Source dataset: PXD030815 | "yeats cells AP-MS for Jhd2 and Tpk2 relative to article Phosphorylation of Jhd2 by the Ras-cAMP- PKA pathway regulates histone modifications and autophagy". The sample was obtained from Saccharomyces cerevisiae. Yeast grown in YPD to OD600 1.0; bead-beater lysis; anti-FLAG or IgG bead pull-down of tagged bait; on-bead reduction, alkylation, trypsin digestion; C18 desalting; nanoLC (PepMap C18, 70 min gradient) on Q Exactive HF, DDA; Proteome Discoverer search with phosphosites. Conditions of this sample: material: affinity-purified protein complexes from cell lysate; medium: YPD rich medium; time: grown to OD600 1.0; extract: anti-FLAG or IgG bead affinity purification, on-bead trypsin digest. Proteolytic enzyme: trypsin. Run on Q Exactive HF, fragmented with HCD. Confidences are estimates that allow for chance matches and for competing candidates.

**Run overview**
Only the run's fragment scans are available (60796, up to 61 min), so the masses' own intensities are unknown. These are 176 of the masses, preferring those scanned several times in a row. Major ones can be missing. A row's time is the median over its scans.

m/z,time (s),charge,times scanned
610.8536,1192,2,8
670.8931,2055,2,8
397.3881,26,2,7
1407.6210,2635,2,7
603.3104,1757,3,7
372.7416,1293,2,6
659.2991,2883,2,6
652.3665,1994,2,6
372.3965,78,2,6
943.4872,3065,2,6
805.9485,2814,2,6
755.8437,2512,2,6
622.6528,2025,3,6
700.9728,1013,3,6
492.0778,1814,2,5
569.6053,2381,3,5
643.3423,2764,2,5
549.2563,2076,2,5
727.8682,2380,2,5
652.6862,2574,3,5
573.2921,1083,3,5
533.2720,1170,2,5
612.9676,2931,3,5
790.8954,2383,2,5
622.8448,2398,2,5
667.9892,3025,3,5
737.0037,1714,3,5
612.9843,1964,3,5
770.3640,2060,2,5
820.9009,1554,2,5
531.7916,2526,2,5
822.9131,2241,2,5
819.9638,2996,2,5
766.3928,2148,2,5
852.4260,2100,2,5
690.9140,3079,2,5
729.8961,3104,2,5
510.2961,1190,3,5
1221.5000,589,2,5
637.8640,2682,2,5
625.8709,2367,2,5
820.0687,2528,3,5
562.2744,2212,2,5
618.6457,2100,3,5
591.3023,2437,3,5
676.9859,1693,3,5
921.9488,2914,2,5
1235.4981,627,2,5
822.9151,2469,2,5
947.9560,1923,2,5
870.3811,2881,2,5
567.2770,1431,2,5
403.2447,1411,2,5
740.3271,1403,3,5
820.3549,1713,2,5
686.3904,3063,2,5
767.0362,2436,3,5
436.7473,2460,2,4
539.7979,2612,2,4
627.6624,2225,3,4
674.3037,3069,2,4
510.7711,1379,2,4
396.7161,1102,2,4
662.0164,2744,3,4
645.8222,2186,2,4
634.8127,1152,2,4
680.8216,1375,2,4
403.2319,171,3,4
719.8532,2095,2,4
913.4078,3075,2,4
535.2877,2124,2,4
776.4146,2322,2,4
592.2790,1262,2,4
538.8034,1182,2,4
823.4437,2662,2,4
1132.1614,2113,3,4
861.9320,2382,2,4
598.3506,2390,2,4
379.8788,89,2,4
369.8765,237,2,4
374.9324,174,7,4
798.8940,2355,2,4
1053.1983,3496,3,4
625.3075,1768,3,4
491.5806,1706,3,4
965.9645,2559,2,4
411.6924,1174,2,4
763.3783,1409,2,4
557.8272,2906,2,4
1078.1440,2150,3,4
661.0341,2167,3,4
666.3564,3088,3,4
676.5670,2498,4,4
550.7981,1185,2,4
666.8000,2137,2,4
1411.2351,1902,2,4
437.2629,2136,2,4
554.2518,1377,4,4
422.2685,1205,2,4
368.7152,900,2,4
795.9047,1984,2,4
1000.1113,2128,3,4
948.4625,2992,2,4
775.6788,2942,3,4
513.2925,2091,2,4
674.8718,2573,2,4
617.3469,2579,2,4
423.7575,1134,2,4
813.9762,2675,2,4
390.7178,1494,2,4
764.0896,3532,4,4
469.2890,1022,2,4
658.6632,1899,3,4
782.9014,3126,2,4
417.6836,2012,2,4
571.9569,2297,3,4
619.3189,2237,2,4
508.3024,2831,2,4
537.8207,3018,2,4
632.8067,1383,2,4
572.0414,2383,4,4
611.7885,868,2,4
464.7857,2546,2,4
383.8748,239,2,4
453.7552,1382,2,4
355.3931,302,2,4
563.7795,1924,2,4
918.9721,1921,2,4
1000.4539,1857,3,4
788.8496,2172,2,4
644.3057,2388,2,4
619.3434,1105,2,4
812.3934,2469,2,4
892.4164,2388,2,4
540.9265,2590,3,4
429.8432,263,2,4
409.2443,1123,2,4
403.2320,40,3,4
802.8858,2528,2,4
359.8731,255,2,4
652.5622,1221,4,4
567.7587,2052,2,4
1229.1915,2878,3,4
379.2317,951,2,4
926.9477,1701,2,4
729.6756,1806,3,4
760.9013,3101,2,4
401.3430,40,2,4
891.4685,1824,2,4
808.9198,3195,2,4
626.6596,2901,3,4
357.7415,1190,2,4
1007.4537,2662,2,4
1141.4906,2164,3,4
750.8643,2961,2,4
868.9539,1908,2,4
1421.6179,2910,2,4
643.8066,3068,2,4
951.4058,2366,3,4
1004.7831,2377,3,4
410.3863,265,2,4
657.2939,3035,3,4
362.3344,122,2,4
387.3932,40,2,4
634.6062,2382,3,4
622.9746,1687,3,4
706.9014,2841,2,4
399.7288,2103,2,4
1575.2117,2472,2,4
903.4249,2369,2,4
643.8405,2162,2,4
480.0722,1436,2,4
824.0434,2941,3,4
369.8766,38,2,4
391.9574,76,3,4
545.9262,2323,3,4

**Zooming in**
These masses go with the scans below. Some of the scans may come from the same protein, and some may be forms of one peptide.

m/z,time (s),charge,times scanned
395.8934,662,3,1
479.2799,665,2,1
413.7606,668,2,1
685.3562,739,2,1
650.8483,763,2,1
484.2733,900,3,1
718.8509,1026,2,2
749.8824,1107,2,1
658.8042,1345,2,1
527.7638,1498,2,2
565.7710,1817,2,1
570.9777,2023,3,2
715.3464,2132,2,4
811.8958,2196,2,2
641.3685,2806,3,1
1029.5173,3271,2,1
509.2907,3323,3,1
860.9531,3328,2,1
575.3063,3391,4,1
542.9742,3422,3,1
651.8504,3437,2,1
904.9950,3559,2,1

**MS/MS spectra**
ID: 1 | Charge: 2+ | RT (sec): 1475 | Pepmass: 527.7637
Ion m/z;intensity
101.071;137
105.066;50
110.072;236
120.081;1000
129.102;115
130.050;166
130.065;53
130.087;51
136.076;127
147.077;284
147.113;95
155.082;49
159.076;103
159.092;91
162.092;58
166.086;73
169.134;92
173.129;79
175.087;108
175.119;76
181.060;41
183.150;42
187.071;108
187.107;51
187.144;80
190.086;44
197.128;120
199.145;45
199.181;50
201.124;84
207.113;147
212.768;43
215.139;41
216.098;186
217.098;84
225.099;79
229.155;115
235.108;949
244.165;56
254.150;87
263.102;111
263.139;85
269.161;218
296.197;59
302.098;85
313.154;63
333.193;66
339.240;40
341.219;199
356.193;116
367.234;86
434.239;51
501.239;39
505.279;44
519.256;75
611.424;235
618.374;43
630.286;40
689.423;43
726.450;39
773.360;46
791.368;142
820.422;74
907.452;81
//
Best hit: FSSDLATWK (0.99)
Source protein: Homoserine dehydrogenase (HOM6, P31116)
Annotated peaks:
y1 +K 147.113
y2 +W 333.193
y3 +T 434.239
y4 +A 505.279
y7 +SDL 820.422
y8 +S 907.452
b2 +FS 235.108
y1-H2O 129.102
y1-NH3 130.087
b2-H2O 217.098
a2 207.113
parent-NH3++ 519.256
immonium F 120.081
immonium W 159.092

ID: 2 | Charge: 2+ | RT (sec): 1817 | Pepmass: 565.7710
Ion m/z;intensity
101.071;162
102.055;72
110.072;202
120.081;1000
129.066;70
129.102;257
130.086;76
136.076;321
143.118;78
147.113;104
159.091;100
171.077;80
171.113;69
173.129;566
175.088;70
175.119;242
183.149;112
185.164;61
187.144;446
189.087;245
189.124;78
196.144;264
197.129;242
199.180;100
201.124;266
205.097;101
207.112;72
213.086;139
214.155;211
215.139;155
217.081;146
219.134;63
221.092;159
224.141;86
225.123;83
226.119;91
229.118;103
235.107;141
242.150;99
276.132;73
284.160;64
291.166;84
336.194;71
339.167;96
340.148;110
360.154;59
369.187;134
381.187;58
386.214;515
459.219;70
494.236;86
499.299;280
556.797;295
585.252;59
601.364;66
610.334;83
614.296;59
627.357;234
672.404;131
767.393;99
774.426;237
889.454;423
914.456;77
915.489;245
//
Best hit: SEFSFELSGK (0.90)
Source protein: tRNA wybutosine-synthesizing protein 3 (TYW3, P53177)
Annotated peaks:
y1 +K 147.113
y3 +SG 291.166
y7 767.393
y8 +F 914.456
b2 +SE 217.081
y1-H2O 129.102
y1-NH3 130.086
a2 189.087
immonium E 102.055
immonium F 120.081

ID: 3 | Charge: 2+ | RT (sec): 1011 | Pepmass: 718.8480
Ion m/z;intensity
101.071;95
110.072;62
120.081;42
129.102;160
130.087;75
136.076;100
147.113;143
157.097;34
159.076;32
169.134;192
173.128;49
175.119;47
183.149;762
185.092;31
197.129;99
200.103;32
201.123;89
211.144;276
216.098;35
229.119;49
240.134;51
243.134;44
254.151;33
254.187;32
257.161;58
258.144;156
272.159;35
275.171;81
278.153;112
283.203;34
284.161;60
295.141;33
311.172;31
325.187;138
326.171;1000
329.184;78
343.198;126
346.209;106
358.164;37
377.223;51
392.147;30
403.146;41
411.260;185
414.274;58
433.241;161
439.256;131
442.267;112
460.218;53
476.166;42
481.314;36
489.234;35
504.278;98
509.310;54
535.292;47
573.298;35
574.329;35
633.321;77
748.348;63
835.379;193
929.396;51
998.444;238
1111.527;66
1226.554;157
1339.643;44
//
Best hit: PLDIYSDEASAQK (0.99)
Source protein: Small ribosomal subunit protein uS5 (RPS2, P25443)
Annotated peaks:
y1 +K 147.113
y2 +Q 275.171
y3 +A 346.209
y4 +S 433.241
y5 +A 504.278
y6 +E 633.321
y7 +D 748.348
y8 +S 835.379
y9 +Y 998.444
y10 +I 1111.527
y11 +D 1226.554
y12 +L 1339.643
b2 +PL 211.144
b3 +D 326.171
b4 +I 439.256
y1-H2O 129.102
y1-NH3 130.087
y2-H2O 257.161
y2-NH3 258.144
y3-NH3 329.184
a2 183.149
a4 411.260
internal AS 159.076
internal AQ 200.103
internal LD-CO 201.123
internal LD 229.119
internal SDEA 403.146
immonium Q 101.071
immonium Y 136.076

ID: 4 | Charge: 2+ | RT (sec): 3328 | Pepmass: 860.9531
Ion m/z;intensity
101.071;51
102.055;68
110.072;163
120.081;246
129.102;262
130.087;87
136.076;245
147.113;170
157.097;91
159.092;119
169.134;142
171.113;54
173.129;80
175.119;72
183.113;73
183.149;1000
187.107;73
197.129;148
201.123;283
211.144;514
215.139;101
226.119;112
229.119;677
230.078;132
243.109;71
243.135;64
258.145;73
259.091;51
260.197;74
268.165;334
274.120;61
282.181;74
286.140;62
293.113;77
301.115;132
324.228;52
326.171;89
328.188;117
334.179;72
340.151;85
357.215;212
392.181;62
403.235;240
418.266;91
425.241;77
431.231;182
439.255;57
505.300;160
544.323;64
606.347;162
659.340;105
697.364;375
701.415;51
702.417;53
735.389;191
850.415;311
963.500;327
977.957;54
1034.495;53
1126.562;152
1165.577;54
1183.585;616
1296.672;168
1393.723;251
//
Best hit: LDVPLGYLDETSGTLK (0.99)
Source protein: tRNA wybutosine-synthesizing protein 3 (TYW3, P53177)
Annotated peaks:
y1 +K 147.113
y2 +L 260.197
y4 +GT 418.266
y5 +S 505.300
y6 +T 606.347
y7 +E 735.389
y8 +D 850.415
y9 +L 963.500
y10 +Y 1126.562
y11 +G 1183.585
y12 +L 1296.672
y13 +P 1393.723
y13++ 697.364
b2 +LD 229.119
b3 +V 328.188
b4 +P 425.241
y1-H2O 129.102
y1-NH3 130.087
y11-H2O 1165.577
a2 201.123
internal VP-CO 169.134
internal LG 171.113
internal PL-CO 183.149
internal VP 197.129
internal PL 211.144
internal TL 215.139
internal PLG 268.165
internal LGY 334.179
internal YLD 392.181
internal PLGY 431.231
internal PLGYLD 659.340
immonium E 102.055
immonium Y 136.076

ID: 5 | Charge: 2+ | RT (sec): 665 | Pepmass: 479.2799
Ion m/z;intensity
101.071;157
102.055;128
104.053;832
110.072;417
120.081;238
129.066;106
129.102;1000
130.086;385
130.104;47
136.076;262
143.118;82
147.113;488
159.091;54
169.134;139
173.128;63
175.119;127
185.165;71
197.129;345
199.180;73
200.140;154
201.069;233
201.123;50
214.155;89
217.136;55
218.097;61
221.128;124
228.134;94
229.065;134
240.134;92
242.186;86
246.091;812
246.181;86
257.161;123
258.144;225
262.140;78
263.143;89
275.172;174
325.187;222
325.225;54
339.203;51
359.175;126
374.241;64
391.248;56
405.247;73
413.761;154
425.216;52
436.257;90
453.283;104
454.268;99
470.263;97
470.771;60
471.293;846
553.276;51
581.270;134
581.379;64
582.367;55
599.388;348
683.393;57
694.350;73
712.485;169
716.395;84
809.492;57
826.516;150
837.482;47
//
Best hit: MNIKPVQK (0.99)
Source protein: Small ribosomal subunit protein uS5 (RPS2, P25443)
Annotated peaks:
y1 +K 147.113
y2 +Q 275.172
y3 +V 374.241
y4 +P 471.293
y5 +K 599.388
y7 +NI 826.516
y7++ 413.761
b2 +MN 246.091
b3 +I 359.175
b6 +KPV 683.393
y1-H2O 129.102
y1-NH3 130.086
y2-H2O 257.161
y2-NH3 258.144
y4-H2O 453.283
y4-NH3 454.268
y5-NH3 582.367
y7-NH3 809.492
y7-NH3++ 405.247
b2-NH3 229.065
a2 218.097
parent-NH3++ 470.771
internal PV-CO 169.134
internal PV 197.129
internal NI-CO 200.140
internal NI 228.134
internal IK 242.186
internal PVQ 325.187
internal KPV 325.225
immonium Q 101.071
immonium M 104.053
y1-H2O M+1 130.104

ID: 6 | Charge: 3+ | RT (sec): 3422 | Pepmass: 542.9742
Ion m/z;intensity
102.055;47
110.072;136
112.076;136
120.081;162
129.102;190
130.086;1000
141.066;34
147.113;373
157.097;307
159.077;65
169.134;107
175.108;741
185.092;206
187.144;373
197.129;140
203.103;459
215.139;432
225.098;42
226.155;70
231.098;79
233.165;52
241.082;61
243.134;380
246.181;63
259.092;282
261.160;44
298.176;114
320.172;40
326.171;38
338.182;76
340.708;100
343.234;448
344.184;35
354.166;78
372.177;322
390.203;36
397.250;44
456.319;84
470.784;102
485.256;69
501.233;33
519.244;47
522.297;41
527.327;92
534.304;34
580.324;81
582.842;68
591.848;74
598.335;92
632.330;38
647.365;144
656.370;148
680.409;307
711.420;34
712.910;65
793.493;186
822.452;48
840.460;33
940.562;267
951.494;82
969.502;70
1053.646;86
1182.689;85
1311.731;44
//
Best hit: TTIEEIFLHSLPVK (0.99)
Source protein: Small ribosomal subunit protein uS5 (RPS2, P25443)
Annotated peaks:
y1 +K 147.113
y2 +V 246.181
y3 +P 343.234
y4 +L 456.319
y6 +HS 680.409
y6++ 340.708
y7 +L 793.493
y7++ 397.250
y8 +F 940.562
y8++ 470.784
y9 +I 1053.646
y9++ 527.327
y10 +E 1182.689
y10++ 591.848
y11 +E 1311.731
y11++ 656.370
y12++ +I 712.910
b2 +TT 203.103
y1-H2O 129.102
y1-NH3 130.086
y10-H2O++ 582.842
y11-H2O++ 647.365
b2-H2O 185.092
b3-H2O 298.176
a2 175.108
internal PV-CO 169.134
internal TI-CO 187.144
internal PV 197.129
internal TI 215.139
internal HS 225.098
internal EE-CO 231.098
internal IF-CO 233.165
internal EE-H2O 241.082
internal IE 243.134
internal EE 259.092
internal IF 261.160
internal LHS-H2O 320.172
internal TIE-H2O 326.171
internal LHS 338.182
internal TIE 344.184
internal IEE-H2O 354.166
internal IEE 372.177
internal EIF 390.203
internal EEIF 519.244
immonium E 102.055
immonium H 110.072
immonium F 120.081

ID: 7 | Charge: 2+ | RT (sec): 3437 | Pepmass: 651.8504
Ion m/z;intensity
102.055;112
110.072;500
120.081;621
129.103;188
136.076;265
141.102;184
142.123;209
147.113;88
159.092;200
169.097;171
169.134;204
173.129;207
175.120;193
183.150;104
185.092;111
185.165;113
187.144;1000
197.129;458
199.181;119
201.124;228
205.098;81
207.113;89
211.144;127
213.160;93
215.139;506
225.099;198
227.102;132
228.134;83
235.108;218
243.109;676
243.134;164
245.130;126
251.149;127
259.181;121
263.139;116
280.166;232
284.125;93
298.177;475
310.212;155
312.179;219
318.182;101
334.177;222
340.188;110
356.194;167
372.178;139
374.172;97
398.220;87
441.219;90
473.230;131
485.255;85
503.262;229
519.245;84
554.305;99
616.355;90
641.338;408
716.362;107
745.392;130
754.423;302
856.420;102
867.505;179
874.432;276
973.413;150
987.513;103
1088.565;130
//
Best hit: ITTIEEIFLHS (0.99)
Source protein: Small ribosomal subunit protein uS5 (RPS2, P25443)
Annotated peaks:
y2 +HS 243.109
y3 +L 356.194
y4 +F 503.262
y6 +EI 745.392
y7 +E 874.432
y8 +I 987.513
y9 +T 1088.565
b2 +IT 215.139
y2-H2O 225.099
y4-H2O 485.255
y7-H2O 856.420
b2-H2O 197.129
b3-H2O 298.177
a2 187.144
internal IE 243.134
internal LH 251.149
internal IEE 372.178
internal FLH 398.220
internal EEIF 519.245
immonium E 102.055
immonium H 110.072
immonium F 120.081

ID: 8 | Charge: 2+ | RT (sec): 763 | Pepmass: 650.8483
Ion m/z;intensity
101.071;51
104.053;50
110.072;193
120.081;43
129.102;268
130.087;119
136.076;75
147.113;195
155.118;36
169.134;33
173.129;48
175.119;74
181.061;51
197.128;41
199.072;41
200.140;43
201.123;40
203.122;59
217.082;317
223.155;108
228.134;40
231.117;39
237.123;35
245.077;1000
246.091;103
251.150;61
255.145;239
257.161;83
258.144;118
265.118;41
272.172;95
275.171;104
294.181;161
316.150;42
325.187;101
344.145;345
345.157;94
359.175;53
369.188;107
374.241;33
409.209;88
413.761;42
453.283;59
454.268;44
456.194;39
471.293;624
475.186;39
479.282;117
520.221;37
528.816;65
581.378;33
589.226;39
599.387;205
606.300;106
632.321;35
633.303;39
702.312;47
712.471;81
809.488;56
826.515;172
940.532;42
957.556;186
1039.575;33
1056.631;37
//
Relative to scan 5, the neutral mass is about 343.14 Da heavier. Shared peaks include that scan's y1, y2, y3, y4, y5, y7 and y7++. Moved by the same mass: scan 5's b2 to 589.226 (b5 here), b3 to 702.312 (b6 here).
Best hit: DEVMNIKPVQK (0.99)
Source protein: Small ribosomal subunit protein uS5 (RPS2, P25443)
Annotated peaks:
y1 +K 147.113
y2 +Q 275.171
y3 +V 374.241
y4 +P 471.293
y5 +K 599.387
y6 +I 712.471
y7 +N 826.515
y7++ 413.761
y8 +M 957.556
y8++ 479.282
y9 +V 1056.631
y9++ 528.816
b2 +DE 245.077
b3 +V 344.145
b4 +M 475.186
b5 +N 589.226
b6 +I 702.312
y1-H2O 129.102
y1-NH3 130.087
y2-H2O 257.161
y2-NH3 258.144
y4-H2O 453.283
y4-NH3 454.268
y7-NH3 809.488
y8-NH3 940.532
a2 217.082
a3 316.150
internal PV-CO 169.134
internal PV 197.128
internal NI-CO 200.140
internal VM-CO 203.122
internal NI 228.134
internal VM 231.117
internal MN 246.091
internal PVQ 325.187
internal VMN 345.157
internal MNI 359.175
immonium Q 101.071
immonium M 104.053

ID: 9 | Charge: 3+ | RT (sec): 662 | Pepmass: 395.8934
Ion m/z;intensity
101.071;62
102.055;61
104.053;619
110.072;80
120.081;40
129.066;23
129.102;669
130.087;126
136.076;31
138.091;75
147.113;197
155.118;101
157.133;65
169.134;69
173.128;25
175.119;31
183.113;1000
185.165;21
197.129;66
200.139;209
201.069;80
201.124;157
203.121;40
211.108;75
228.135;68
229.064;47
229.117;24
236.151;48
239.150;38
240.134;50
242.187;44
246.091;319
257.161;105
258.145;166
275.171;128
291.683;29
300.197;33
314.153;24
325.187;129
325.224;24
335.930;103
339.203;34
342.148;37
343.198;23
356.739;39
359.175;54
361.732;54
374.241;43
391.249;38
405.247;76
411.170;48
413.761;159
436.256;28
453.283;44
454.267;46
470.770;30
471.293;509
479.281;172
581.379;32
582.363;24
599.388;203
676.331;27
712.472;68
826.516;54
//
Relative to scan 8, this peptide measures about 115.02 Da lighter. Shared peaks include that scan's y2, y3, y4, y5, y6, y7, y7++ and y8++. Shifted by that mass: scan 8's b3 to 229.117 (b2 here).
Best hit: EVMNIKPVQK (0.99)
Source protein: Small ribosomal subunit protein uS5 (RPS2, P25443)
Annotated peaks:
y1 +K 147.113
y2 +Q 275.171
y2++ 138.091
y3 +V 374.241
y4 +P 471.293
y4++ 236.151
y5 +K 599.388
y5++ 300.197
y6 +I 712.472
y6++ 356.739
y7 +N 826.516
y7++ 413.761
y8++ +M 479.281
b2 +EV 229.117
y1-H2O 129.102
y1-NH3 130.087
y2-H2O 257.161
y2-NH3 258.145
y4-H2O 453.283
y4-NH3 454.267
y5-NH3 582.363
y5-NH3++ 291.683
y7-NH3++ 405.247
y8-NH3++ 470.770
b2-H2O 211.108
b3-H2O 342.148
a1 102.055
a2 201.124
internal PV-CO 169.134
internal PV 197.129
internal NI-CO 200.139
internal NI 228.135
internal IK 242.187
internal MN 246.091
internal PVQ 325.187
internal KPV 325.224
internal MNI 359.175
immonium Q 101.071
immonium M 104.053

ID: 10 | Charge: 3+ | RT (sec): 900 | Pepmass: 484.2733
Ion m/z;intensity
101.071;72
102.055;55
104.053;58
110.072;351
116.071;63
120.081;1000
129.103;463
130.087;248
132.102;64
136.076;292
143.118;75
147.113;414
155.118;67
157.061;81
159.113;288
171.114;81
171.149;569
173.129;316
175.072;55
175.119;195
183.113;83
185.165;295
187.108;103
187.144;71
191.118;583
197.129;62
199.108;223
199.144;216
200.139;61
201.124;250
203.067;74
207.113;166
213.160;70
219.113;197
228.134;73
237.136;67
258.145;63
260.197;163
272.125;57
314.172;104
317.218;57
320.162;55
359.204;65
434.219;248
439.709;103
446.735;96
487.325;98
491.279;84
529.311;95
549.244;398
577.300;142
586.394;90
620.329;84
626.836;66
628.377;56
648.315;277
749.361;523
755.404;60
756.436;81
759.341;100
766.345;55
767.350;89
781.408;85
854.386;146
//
Best hit: VVVGDSNGHVGLGIK (0.99)
Source protein: Small ribosomal subunit protein uS5 (RPS2, P25443)
Annotated peaks:
y1 +K 147.113
y2 +I 260.197
y3 +G 317.218
y3++ 159.113
y5 +GL 487.325
y6 +V 586.394
y10++ 491.279
y12++ +GD 577.300
y13++ +V 626.836
b2 +VV 199.144
y1-H2O 129.103
y1-NH3 130.087
a2 171.149
internal GLG 228.134
internal VGD 272.125
immonium H 110.072

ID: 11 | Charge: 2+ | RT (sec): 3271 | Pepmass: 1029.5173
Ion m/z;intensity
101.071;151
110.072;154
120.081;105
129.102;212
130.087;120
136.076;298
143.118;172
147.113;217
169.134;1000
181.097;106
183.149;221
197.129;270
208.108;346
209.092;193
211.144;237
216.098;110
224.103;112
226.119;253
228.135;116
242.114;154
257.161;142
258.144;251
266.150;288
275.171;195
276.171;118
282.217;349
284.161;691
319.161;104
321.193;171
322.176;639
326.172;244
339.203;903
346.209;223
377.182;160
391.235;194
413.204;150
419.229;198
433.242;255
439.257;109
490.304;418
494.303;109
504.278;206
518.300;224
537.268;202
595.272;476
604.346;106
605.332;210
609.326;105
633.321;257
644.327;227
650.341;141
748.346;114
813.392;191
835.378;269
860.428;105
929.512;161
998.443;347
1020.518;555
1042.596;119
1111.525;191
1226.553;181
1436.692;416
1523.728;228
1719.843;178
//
Relative to scan 3, this peptide measures about 621.34 Da heavier. Shared peaks include scan 3's y4, y5, y6, y7, y8, y9, y10 and y11.
Best hit: QPLPVSPLDIYSDEASAQK (0.90)
Source protein: Small ribosomal subunit protein uS5 (RPS2, P25443)
Annotated peaks:
y1 +K 147.113
y2 +Q 275.171
y3 +A 346.209
y4 +S 433.242
y5 +A 504.278
y6 +E 633.321
y7 +D 748.346
y8 +S 835.378
y9 +Y 998.443
y10 +I 1111.525
y11 +D 1226.553
y13 +PL 1436.692
y14 +S 1523.728
y16 +PV 1719.843
y16++ 860.428
b2 +QP 226.119
b3 +L 339.203
y1-H2O 129.102
y1-NH3 130.087
y2-H2O 257.161
y2-NH3 258.144
b2-H2O 208.108
b2-NH3 209.092
b3-H2O 321.193
b3-NH3 322.176
b4-NH3 419.229
b5-NH3 518.300
b6-H2O 604.346
b6-NH3 605.332
b9-H2O 929.512
b10-H2O 1042.596
a1 101.071
parent-H2O++ 1020.518
internal PV-CO 169.134
internal PL-CO 183.149
internal PV 197.129
internal PL 211.144
internal PVS-H2O 266.150
internal PVS 284.161
internal PLD 326.172
internal SPLD 413.204
internal PLDI 439.257
internal PVSPLD 609.326
immonium Y 136.076

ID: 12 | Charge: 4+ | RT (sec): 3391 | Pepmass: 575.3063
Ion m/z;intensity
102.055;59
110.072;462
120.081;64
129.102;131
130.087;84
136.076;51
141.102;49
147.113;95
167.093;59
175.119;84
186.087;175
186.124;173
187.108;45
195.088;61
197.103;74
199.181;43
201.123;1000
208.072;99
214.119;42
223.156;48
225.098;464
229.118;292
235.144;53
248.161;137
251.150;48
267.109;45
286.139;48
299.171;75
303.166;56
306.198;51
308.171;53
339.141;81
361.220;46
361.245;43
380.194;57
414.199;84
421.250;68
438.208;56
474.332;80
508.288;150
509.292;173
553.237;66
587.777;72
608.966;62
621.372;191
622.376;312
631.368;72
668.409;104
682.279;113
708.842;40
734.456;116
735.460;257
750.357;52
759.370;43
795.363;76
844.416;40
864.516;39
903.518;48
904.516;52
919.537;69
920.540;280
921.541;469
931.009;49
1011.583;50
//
Best hit: SHNVDELLEHIETIGHLITK (0.99)
Source protein: 26S proteasome regulatory subunit RPN5 (RPN5, Q12250)
Annotated peaks:
y1 +K 147.113
y2 +T 248.161
y3 +I 361.245
y4 +L 474.332
y5++ +H 306.198
y6 +G 668.409
y9 +ETI 1011.583
y11++ +HI 631.368
y11+++ 421.250
y16++ 931.009
b2 +SH 225.098
b3 +N 339.141
b4 +V 438.208
b5 +D 553.237
b6 +E 682.279
b7 +L 795.363
b10++ +LEH 587.777
b12++ +IE 708.842
b13++ +T 759.370
b15++ +IG 844.416
b16+++ +H 608.966
y1-H2O 129.102
y1-NH3 130.087
b13-H2O++ 750.357
a2 197.103
internal IGH 308.171
internal LEH 380.194
immonium E 102.055
immonium H 110.072

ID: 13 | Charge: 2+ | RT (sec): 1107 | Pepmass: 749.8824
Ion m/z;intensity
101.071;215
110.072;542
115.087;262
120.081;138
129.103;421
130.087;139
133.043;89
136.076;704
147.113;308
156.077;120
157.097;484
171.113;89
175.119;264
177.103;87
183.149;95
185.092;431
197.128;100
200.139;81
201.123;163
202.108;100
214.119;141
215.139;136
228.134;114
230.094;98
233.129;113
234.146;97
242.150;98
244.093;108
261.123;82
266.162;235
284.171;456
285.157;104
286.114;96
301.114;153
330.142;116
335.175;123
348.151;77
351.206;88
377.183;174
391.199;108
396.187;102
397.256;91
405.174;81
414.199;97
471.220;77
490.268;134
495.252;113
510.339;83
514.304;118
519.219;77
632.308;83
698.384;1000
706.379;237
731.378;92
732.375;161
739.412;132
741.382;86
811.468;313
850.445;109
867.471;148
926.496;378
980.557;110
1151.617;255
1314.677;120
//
Best hit: SPYGNLQNDLIHK (0.99)
Source protein: 26S proteasome regulatory subunit RPN5 (RPN5, Q12250)
Annotated peaks:
y1 +K 147.113
y2 +H 284.171
y3 +I 397.256
y4 +L 510.339
y6 +ND 739.412
y7 +Q 867.471
y8 +L 980.557
y10 +GN 1151.617
y11 +Y 1314.677
y12++ +P 706.379
b2 +SP 185.092
b3 +Y 348.151
b4 +G 405.174
b5 +N 519.219
b6 +L 632.308
y1-H2O 129.103
y1-NH3 130.087
y2-H2O 266.162
y7-NH3 850.445
b3-H2O 330.142
a2 157.097
a4 377.183
parent-NH3++ 741.382
internal NL-CO 200.139
internal NL 228.134
internal PY-CO 233.129
internal LQ 242.150
internal PY 261.123
internal GNL 285.157
internal LQND 471.220
immonium Q 101.071
immonium H 110.072
immonium Y 136.076

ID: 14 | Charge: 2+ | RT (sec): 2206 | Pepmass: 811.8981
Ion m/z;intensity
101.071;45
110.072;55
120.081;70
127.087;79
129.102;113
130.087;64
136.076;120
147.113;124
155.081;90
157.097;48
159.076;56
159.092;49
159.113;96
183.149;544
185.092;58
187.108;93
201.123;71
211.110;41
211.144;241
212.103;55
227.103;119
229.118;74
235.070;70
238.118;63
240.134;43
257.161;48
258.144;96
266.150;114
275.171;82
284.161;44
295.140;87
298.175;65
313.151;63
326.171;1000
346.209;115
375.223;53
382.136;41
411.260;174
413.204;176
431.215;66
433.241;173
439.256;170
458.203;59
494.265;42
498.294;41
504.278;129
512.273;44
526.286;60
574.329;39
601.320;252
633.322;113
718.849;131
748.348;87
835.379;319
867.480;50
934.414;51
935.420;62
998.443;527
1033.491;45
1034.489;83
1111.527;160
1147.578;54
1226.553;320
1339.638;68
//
Compared with scan 3, the neutral mass is about 186.10 Da heavier. Shared peaks include scan 3's y5, y6, y7, y8, y9, y10, y11 and y12. Moved by the same mass: that scan's b3 to 512.273 (b5 here).
Best hit: VSPLDIYSDEASAQK (0.99)
Source protein: Small ribosomal subunit protein uS5 (RPS2, P25443)
Annotated peaks:
y1 +K 147.113
y2 +Q 275.171
y3 +A 346.209
y4 +S 433.241
y5 +A 504.278
y6 +E 633.322
y7 +D 748.348
y8 +S 835.379
y9 +Y 998.443
y10 +I 1111.527
y11 +D 1226.553
y12 +L 1339.638
y13++ +P 718.849
b2 +VS 187.108
b3 +P 284.161
b5 +LD 512.273
y1-H2O 129.102
y1-NH3 130.087
y2-H2O 257.161
y2-NH3 258.144
b3-H2O 266.150
b5-H2O 494.265
a2 159.113
internal SPL 298.175
internal PLD 326.171
internal SPLD 413.204
internal PLDI 439.256
immonium Q 101.071
immonium Y 136.076

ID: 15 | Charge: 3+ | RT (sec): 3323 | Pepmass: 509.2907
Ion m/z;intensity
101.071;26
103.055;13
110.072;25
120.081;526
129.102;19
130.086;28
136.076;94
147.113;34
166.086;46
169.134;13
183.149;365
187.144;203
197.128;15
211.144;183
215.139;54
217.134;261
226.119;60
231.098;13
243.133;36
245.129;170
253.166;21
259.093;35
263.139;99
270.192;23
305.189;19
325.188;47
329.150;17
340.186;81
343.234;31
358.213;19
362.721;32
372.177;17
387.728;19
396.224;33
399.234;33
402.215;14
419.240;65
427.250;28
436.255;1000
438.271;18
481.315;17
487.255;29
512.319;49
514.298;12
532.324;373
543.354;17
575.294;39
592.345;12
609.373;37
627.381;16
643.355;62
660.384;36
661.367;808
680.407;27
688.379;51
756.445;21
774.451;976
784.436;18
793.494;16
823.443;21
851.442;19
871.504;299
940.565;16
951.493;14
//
Relative to scan 6, this peptide measures about 101.05 Da lighter. Shared peaks include scan 6's y1, y3, y6, y7 and y8.
Best hit: TIEEIFLHSLPVK (0.85)
Source protein: Small ribosomal subunit protein uS5 (RPS2, P25443)
Annotated peaks:
y1 +K 147.113
y3 +PV 343.234
y5 +SL 543.354
y6 +H 680.407
y7 +L 793.494
y8 +F 940.565
b2 +TI 215.139
y1-H2O 129.102
y1-NH3 130.086
b2-H2O 197.128
a2 187.144
immonium H 110.072
immonium F 120.081

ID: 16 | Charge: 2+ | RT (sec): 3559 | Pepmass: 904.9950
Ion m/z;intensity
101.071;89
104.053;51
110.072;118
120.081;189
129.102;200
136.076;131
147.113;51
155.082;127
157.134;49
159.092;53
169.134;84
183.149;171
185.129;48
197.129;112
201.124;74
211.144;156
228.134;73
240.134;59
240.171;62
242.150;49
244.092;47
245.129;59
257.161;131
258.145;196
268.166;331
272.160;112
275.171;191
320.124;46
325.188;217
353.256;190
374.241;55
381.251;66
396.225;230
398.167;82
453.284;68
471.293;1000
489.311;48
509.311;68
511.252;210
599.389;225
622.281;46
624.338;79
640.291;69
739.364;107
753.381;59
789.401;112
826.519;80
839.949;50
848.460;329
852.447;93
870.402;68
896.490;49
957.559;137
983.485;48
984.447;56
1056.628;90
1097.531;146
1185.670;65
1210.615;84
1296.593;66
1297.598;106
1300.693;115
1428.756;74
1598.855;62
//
Compared with scan 8, this peptide measures about 508.29 Da heavier. Shared peaks include scan 8's y1, y2, y3, y4, y5, y7, y8 and y9. Moved by the same mass: that scan's b2 to 753.381 (b7 here), b3 to 852.447 (b8 here), b4 to 983.485 (b9 here), b5 to 1097.531 (b10 here), b6 to 1210.615 (b11 here).
Best hit: LPGLQDEVMNIKPVQK (0.90)
Source protein: Small ribosomal subunit protein uS5 (RPS2, P25443)
Annotated peaks:
y1 +K 147.113
y2 +Q 275.171
y3 +V 374.241
y4 +P 471.293
y5 +K 599.389
y7 +NI 826.519
y8 +M 957.559
y9 +V 1056.628
y10 +E 1185.670
y11 +D 1300.693
y12 +Q 1428.756
y14 +GL 1598.855
y15++ +P 848.460
b2 +LP 211.144
b3 +G 268.166
b4 +L 381.251
b5 +Q 509.311
b6 +D 624.338
b7 +E 753.381
b8 +V 852.447
b9 +M 983.485
b10 +N 1097.531
b11 +I 1210.615
y1-H2O 129.102
y2-H2O 257.161
y2-NH3 258.145
y4-H2O 453.284
y15-NH3++ 839.949
a2 183.149
a3 240.171
a4 353.256
parent-NH3++ 896.490
internal PG 155.082
internal PV-CO 169.134
internal PV 197.129
internal NI 228.134
internal LQ 242.150
internal QD 244.092
internal PVQ 325.188
internal PGLQ 396.225
internal PGLQD 511.252
internal PGLQDE 640.291
immonium Q 101.071
immonium M 104.053

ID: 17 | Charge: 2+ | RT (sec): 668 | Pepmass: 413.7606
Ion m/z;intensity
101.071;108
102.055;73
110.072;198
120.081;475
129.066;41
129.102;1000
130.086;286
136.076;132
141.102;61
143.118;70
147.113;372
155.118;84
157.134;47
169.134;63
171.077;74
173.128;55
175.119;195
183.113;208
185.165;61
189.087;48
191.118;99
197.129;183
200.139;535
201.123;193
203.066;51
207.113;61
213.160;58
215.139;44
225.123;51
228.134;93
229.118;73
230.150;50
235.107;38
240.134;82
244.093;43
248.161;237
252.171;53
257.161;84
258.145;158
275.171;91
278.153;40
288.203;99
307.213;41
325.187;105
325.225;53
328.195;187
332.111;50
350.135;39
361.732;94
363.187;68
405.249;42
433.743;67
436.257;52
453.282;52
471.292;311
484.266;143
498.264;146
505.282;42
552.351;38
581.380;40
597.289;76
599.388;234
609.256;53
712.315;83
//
Relative to scan 5, the neutral mass is about 131.04 Da lighter. The peaks in common include that scan's y1, y2, y4 and y5. Shifted by that mass: scan 5's b3 to 228.134 (b2 here), b6 to 552.351 (b5 here).
Best hit: NIKPVQK (0.98)
Source protein: Small ribosomal subunit protein uS5 (RPS2, P25443)
Annotated peaks:
y1 +K 147.113
y2 +Q 275.171
y4 +PV 471.292
y5 +K 599.388
b2 +NI 228.134
b4 +KP 453.282
b5 +V 552.351
y1-H2O 129.102
y1-NH3 130.086
y2-H2O 257.161
y2-NH3 258.145
b4-NH3 436.257
a2 200.139
parent-NH3++ 405.249
internal PVQ 325.187
internal KPV 325.225
immonium Q 101.071

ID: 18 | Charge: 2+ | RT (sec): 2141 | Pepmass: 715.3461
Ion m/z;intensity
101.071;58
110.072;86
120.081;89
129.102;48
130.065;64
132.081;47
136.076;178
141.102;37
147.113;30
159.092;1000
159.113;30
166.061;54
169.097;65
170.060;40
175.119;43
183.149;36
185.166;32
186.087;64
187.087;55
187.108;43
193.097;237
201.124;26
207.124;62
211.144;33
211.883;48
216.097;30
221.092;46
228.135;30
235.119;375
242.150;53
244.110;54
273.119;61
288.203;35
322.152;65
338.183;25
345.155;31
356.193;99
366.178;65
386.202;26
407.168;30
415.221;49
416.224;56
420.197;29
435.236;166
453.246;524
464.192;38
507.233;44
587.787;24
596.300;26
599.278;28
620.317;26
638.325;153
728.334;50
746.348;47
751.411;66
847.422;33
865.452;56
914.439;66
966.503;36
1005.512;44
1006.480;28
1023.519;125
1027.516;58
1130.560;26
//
Best hit: GYWGTNLGQPHSL (0.99)
Source protein: Small ribosomal subunit protein uS5 (RPS2, P25443)
Annotated peaks:
y3 +HSL 356.193
y4 +P 453.246
y6 +GQ 638.325
y7 +L 751.411
y8 +N 865.452
y9 +T 966.503
y10 +G 1023.519
b2 +GY 221.092
b3 +W 407.168
b4 +G 464.192
y2-H2O 201.124
y3-H2O 338.183
y4-H2O 435.236
y6-H2O 620.317
y10-H2O 1005.512
y11-H2O++ 596.300
a2 193.097
internal GQ 186.087
internal PH-CO 207.124
internal TN 216.097
internal NL 228.135
internal PH 235.119
internal WG 244.110
internal GTN 273.119
internal PHS 322.152
internal WGT 345.155
internal GTNL 386.202
internal GQPH 420.197
immonium Q 101.071
immonium H 110.072
immonium Y 136.076
immonium W 159.092

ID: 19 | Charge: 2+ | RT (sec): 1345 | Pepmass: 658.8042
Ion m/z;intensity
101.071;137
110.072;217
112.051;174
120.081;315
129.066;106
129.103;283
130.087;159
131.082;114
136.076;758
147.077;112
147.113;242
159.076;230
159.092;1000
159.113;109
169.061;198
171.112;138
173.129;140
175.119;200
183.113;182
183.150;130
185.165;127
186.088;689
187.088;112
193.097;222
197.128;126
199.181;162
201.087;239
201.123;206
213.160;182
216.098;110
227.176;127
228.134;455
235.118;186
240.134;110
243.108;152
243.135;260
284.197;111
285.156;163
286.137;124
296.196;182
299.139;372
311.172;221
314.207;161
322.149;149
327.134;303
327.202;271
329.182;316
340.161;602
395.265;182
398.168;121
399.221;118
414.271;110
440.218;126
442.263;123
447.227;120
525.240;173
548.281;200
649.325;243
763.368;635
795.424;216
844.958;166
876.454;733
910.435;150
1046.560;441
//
Relative to scan 18, this peptide measures about 113.08 Da lighter. Shifted by that mass: that scan's y3 to 243.108 (y2 here), y4 to 340.161 (y3 here), y6 to 525.240 (y5 here), y10 to 910.435 (y9 here).
Best hit: GYWGTNLGQPHS (0.65)
Source protein: Small ribosomal subunit protein uS5 (RPS2, P25443), if the peptide is right
Annotated peaks:
y2 +HS 243.108
y3 +P 340.161
y5 +GQ 525.240
y9 910.435
y3-H2O 322.149
a2 193.097
internal NLG 285.156
internal TNL-H2O 311.172
internal TNL 329.182
immonium Q 101.071
immonium H 110.072
immonium Y 136.076
immonium W 159.092

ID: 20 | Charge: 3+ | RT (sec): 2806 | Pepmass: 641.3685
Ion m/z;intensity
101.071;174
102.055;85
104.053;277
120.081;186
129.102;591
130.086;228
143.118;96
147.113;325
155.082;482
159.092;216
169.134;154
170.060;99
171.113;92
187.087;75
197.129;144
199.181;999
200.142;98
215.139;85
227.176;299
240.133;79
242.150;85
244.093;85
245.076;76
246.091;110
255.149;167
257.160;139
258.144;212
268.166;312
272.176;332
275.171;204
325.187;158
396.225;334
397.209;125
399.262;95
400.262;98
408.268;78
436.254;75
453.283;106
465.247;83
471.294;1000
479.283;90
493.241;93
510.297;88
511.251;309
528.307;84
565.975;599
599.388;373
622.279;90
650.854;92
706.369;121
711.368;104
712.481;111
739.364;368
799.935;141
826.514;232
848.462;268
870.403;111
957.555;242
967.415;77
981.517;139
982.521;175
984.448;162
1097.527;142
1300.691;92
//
Compared with scan 16, this peptide measures about 113.11 Da heavier. Recurring here: that scan's y1, y2, y4, y5, y7, y8, y11 and y15++.
Best hit: LLPGLQDEVMNIKPVQK (0.90)
Source protein: Small ribosomal subunit protein uS5 (RPS2, P25443)
Annotated peaks:
y1 +K 147.113
y2 +Q 275.171
y4 +PV 471.294
y5 +K 599.388
y6 +I 712.481
y7 +N 826.514
y8 +M 957.555
y8++ 479.283
y11 +DEV 1300.691
y11++ 650.854
y14++ +GLQ 799.935
y15++ +P 848.462
y15+++ 565.975
b2 +LL 227.176
y1-H2O 129.102
y1-NH3 130.086
y2-H2O 257.160
y2-NH3 258.144
y4-H2O 453.283
y12-NH3++ 706.369
a2 199.181
internal GL-CO 143.118
internal PG 155.082
internal PV-CO 169.134
internal GL 171.113
internal PV 197.129
internal LQ 242.150
internal QD 244.093
internal DE 245.076
internal MN 246.091
internal LPG 268.166
internal PVQ 325.187
internal PGLQ 396.225
internal PGLQD 511.251
immonium Q 101.071
immonium E 102.055
immonium M 104.053

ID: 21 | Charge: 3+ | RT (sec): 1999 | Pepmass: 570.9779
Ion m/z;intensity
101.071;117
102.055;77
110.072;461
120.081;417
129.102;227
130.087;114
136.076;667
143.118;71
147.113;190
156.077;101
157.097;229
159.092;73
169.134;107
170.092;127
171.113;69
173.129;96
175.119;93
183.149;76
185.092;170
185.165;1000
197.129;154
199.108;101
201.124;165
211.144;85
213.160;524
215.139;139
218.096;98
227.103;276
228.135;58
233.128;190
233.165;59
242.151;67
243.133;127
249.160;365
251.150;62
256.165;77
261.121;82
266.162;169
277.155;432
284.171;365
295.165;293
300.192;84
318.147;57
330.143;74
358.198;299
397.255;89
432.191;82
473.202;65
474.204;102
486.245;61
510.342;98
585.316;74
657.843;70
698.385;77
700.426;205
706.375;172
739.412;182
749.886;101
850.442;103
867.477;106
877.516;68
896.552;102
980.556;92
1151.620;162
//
Against scan 13, this peptide measures about 212.16 Da heavier. The peaks in common include scan 13's y2, y3, y4, y6, y7, y8, y10 and y12++.
Best hit: VLSPYGNLQNDLIHK (0.99)
Source protein: 26S proteasome regulatory subunit RPN5 (RPN5, Q12250)
Annotated peaks:
y1 +K 147.113
y2 +H 284.171
y3 +I 397.255
y4 +L 510.342
y6 +ND 739.412
y7 +Q 867.477
y8 +L 980.556
y10 +GN 1151.620
y11++ +Y 657.843
y12++ +P 706.375
y13++ +S 749.886
b2 +VL 213.160
b3 +S 300.192
y1-H2O 129.102
y1-NH3 130.087
y2-H2O 266.162
y7-NH3 850.442
a2 185.165
internal SP-CO 157.097
internal LS-CO 173.129
internal SP 185.092
internal LS 201.124
internal NL 228.135
internal LQ 242.151
internal IH 251.150
internal PYG 318.147
internal PYGN 432.191
immonium Q 101.071
immonium H 110.072
immonium Y 136.076

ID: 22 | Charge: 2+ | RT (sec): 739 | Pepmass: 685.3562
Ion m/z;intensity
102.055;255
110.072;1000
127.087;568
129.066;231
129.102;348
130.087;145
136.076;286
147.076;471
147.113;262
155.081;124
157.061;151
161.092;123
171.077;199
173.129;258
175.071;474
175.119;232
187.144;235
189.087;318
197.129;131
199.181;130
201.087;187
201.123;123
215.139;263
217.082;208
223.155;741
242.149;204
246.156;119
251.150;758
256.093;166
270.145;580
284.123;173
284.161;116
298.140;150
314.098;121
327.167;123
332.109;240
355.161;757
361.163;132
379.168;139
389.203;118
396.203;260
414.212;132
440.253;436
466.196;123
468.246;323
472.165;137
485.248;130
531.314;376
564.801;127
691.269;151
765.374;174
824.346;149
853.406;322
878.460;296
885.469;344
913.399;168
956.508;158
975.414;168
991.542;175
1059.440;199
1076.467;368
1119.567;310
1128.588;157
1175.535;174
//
Best hit: HLYAPEQPSSLK (0.70)
Source protein: PAN2-PAN3 deadenylation complex subunit PAN3 (PAN3, P36102), if the peptide is right
Annotated peaks:
y1 +K 147.113
y5 531.314
y8 +PEQ 885.469
y9 +A 956.508
y10 +Y 1119.567
b2 +HL 251.150
b3 +Y 414.212
b4 +A 485.248
y1-H2O 129.102
y1-NH3 130.087
b3-H2O 396.203
a2 223.155
internal APE 298.140
internal PEQ 355.161
immonium E 102.055
immonium H 110.072
immonium Y 136.076

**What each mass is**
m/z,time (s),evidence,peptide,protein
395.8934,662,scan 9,EVMNIKPVQK,RPS2
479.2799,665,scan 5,MNIKPVQK,RPS2
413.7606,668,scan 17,NIKPVQK,RPS2
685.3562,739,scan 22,HLYAPEQPSSLK (uncertain),"PAN3, if the peptide is right"
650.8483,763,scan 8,DEVMNIKPVQK,RPS2
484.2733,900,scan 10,VVVGDSNGHVGLGIK,RPS2
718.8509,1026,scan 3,PLDIYSDEASAQK,RPS2
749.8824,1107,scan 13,SPYGNLQNDLIHK,RPN5
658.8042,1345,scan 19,GYWGTNLGQPHS (uncertain),"RPS2, if the peptide is right"
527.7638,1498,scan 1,FSSDLATWK,HOM6
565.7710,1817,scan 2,SEFSFELSGK,TYW3
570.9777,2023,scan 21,VLSPYGNLQNDLIHK,RPN5
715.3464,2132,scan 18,GYWGTNLGQPHSL,RPS2
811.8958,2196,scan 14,VSPLDIYSDEASAQK,RPS2
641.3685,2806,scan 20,LLPGLQDEVMNIKPVQK,RPS2
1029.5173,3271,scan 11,QPLPVSPLDIYSDEASAQK,RPS2
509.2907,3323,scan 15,TIEEIFLHSLPVK,RPS2
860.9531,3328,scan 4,LDVPLGYLDETSGTLK,TYW3
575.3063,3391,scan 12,SHNVDELLEHIETIGHLITK,RPN5
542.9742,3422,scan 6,TTIEEIFLHSLPVK,RPS2
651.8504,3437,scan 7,ITTIEEIFLHS,RPS2
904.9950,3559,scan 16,LPGLQDEVMNIKPVQK,RPS2

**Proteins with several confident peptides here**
- Scans 2 and 4: 2 peptides of tRNA wybutosine-synthesizing protein 3 (TYW3, P53177). These scans cover residues 104-113 and 177-192 of its 273 residues.
- Scans 3, 5, 6, 7, 8, 9, 10, 11, 14, 15, 16, 17, 18 and 20: 14 peptides of Small ribosomal subunit protein uS5 (RPS2, P25443). These scans cover residues 50-64, 72-88, 102-116, 142-154 and 233-251 of its 254 residues. Scan 19 may belong here too.
- Scans 12, 13 and 21: 3 peptides of 26S proteasome regulatory subunit RPN5 (RPN5, Q12250). These scans cover residues 269-283 and 416-435 of its 445 residues.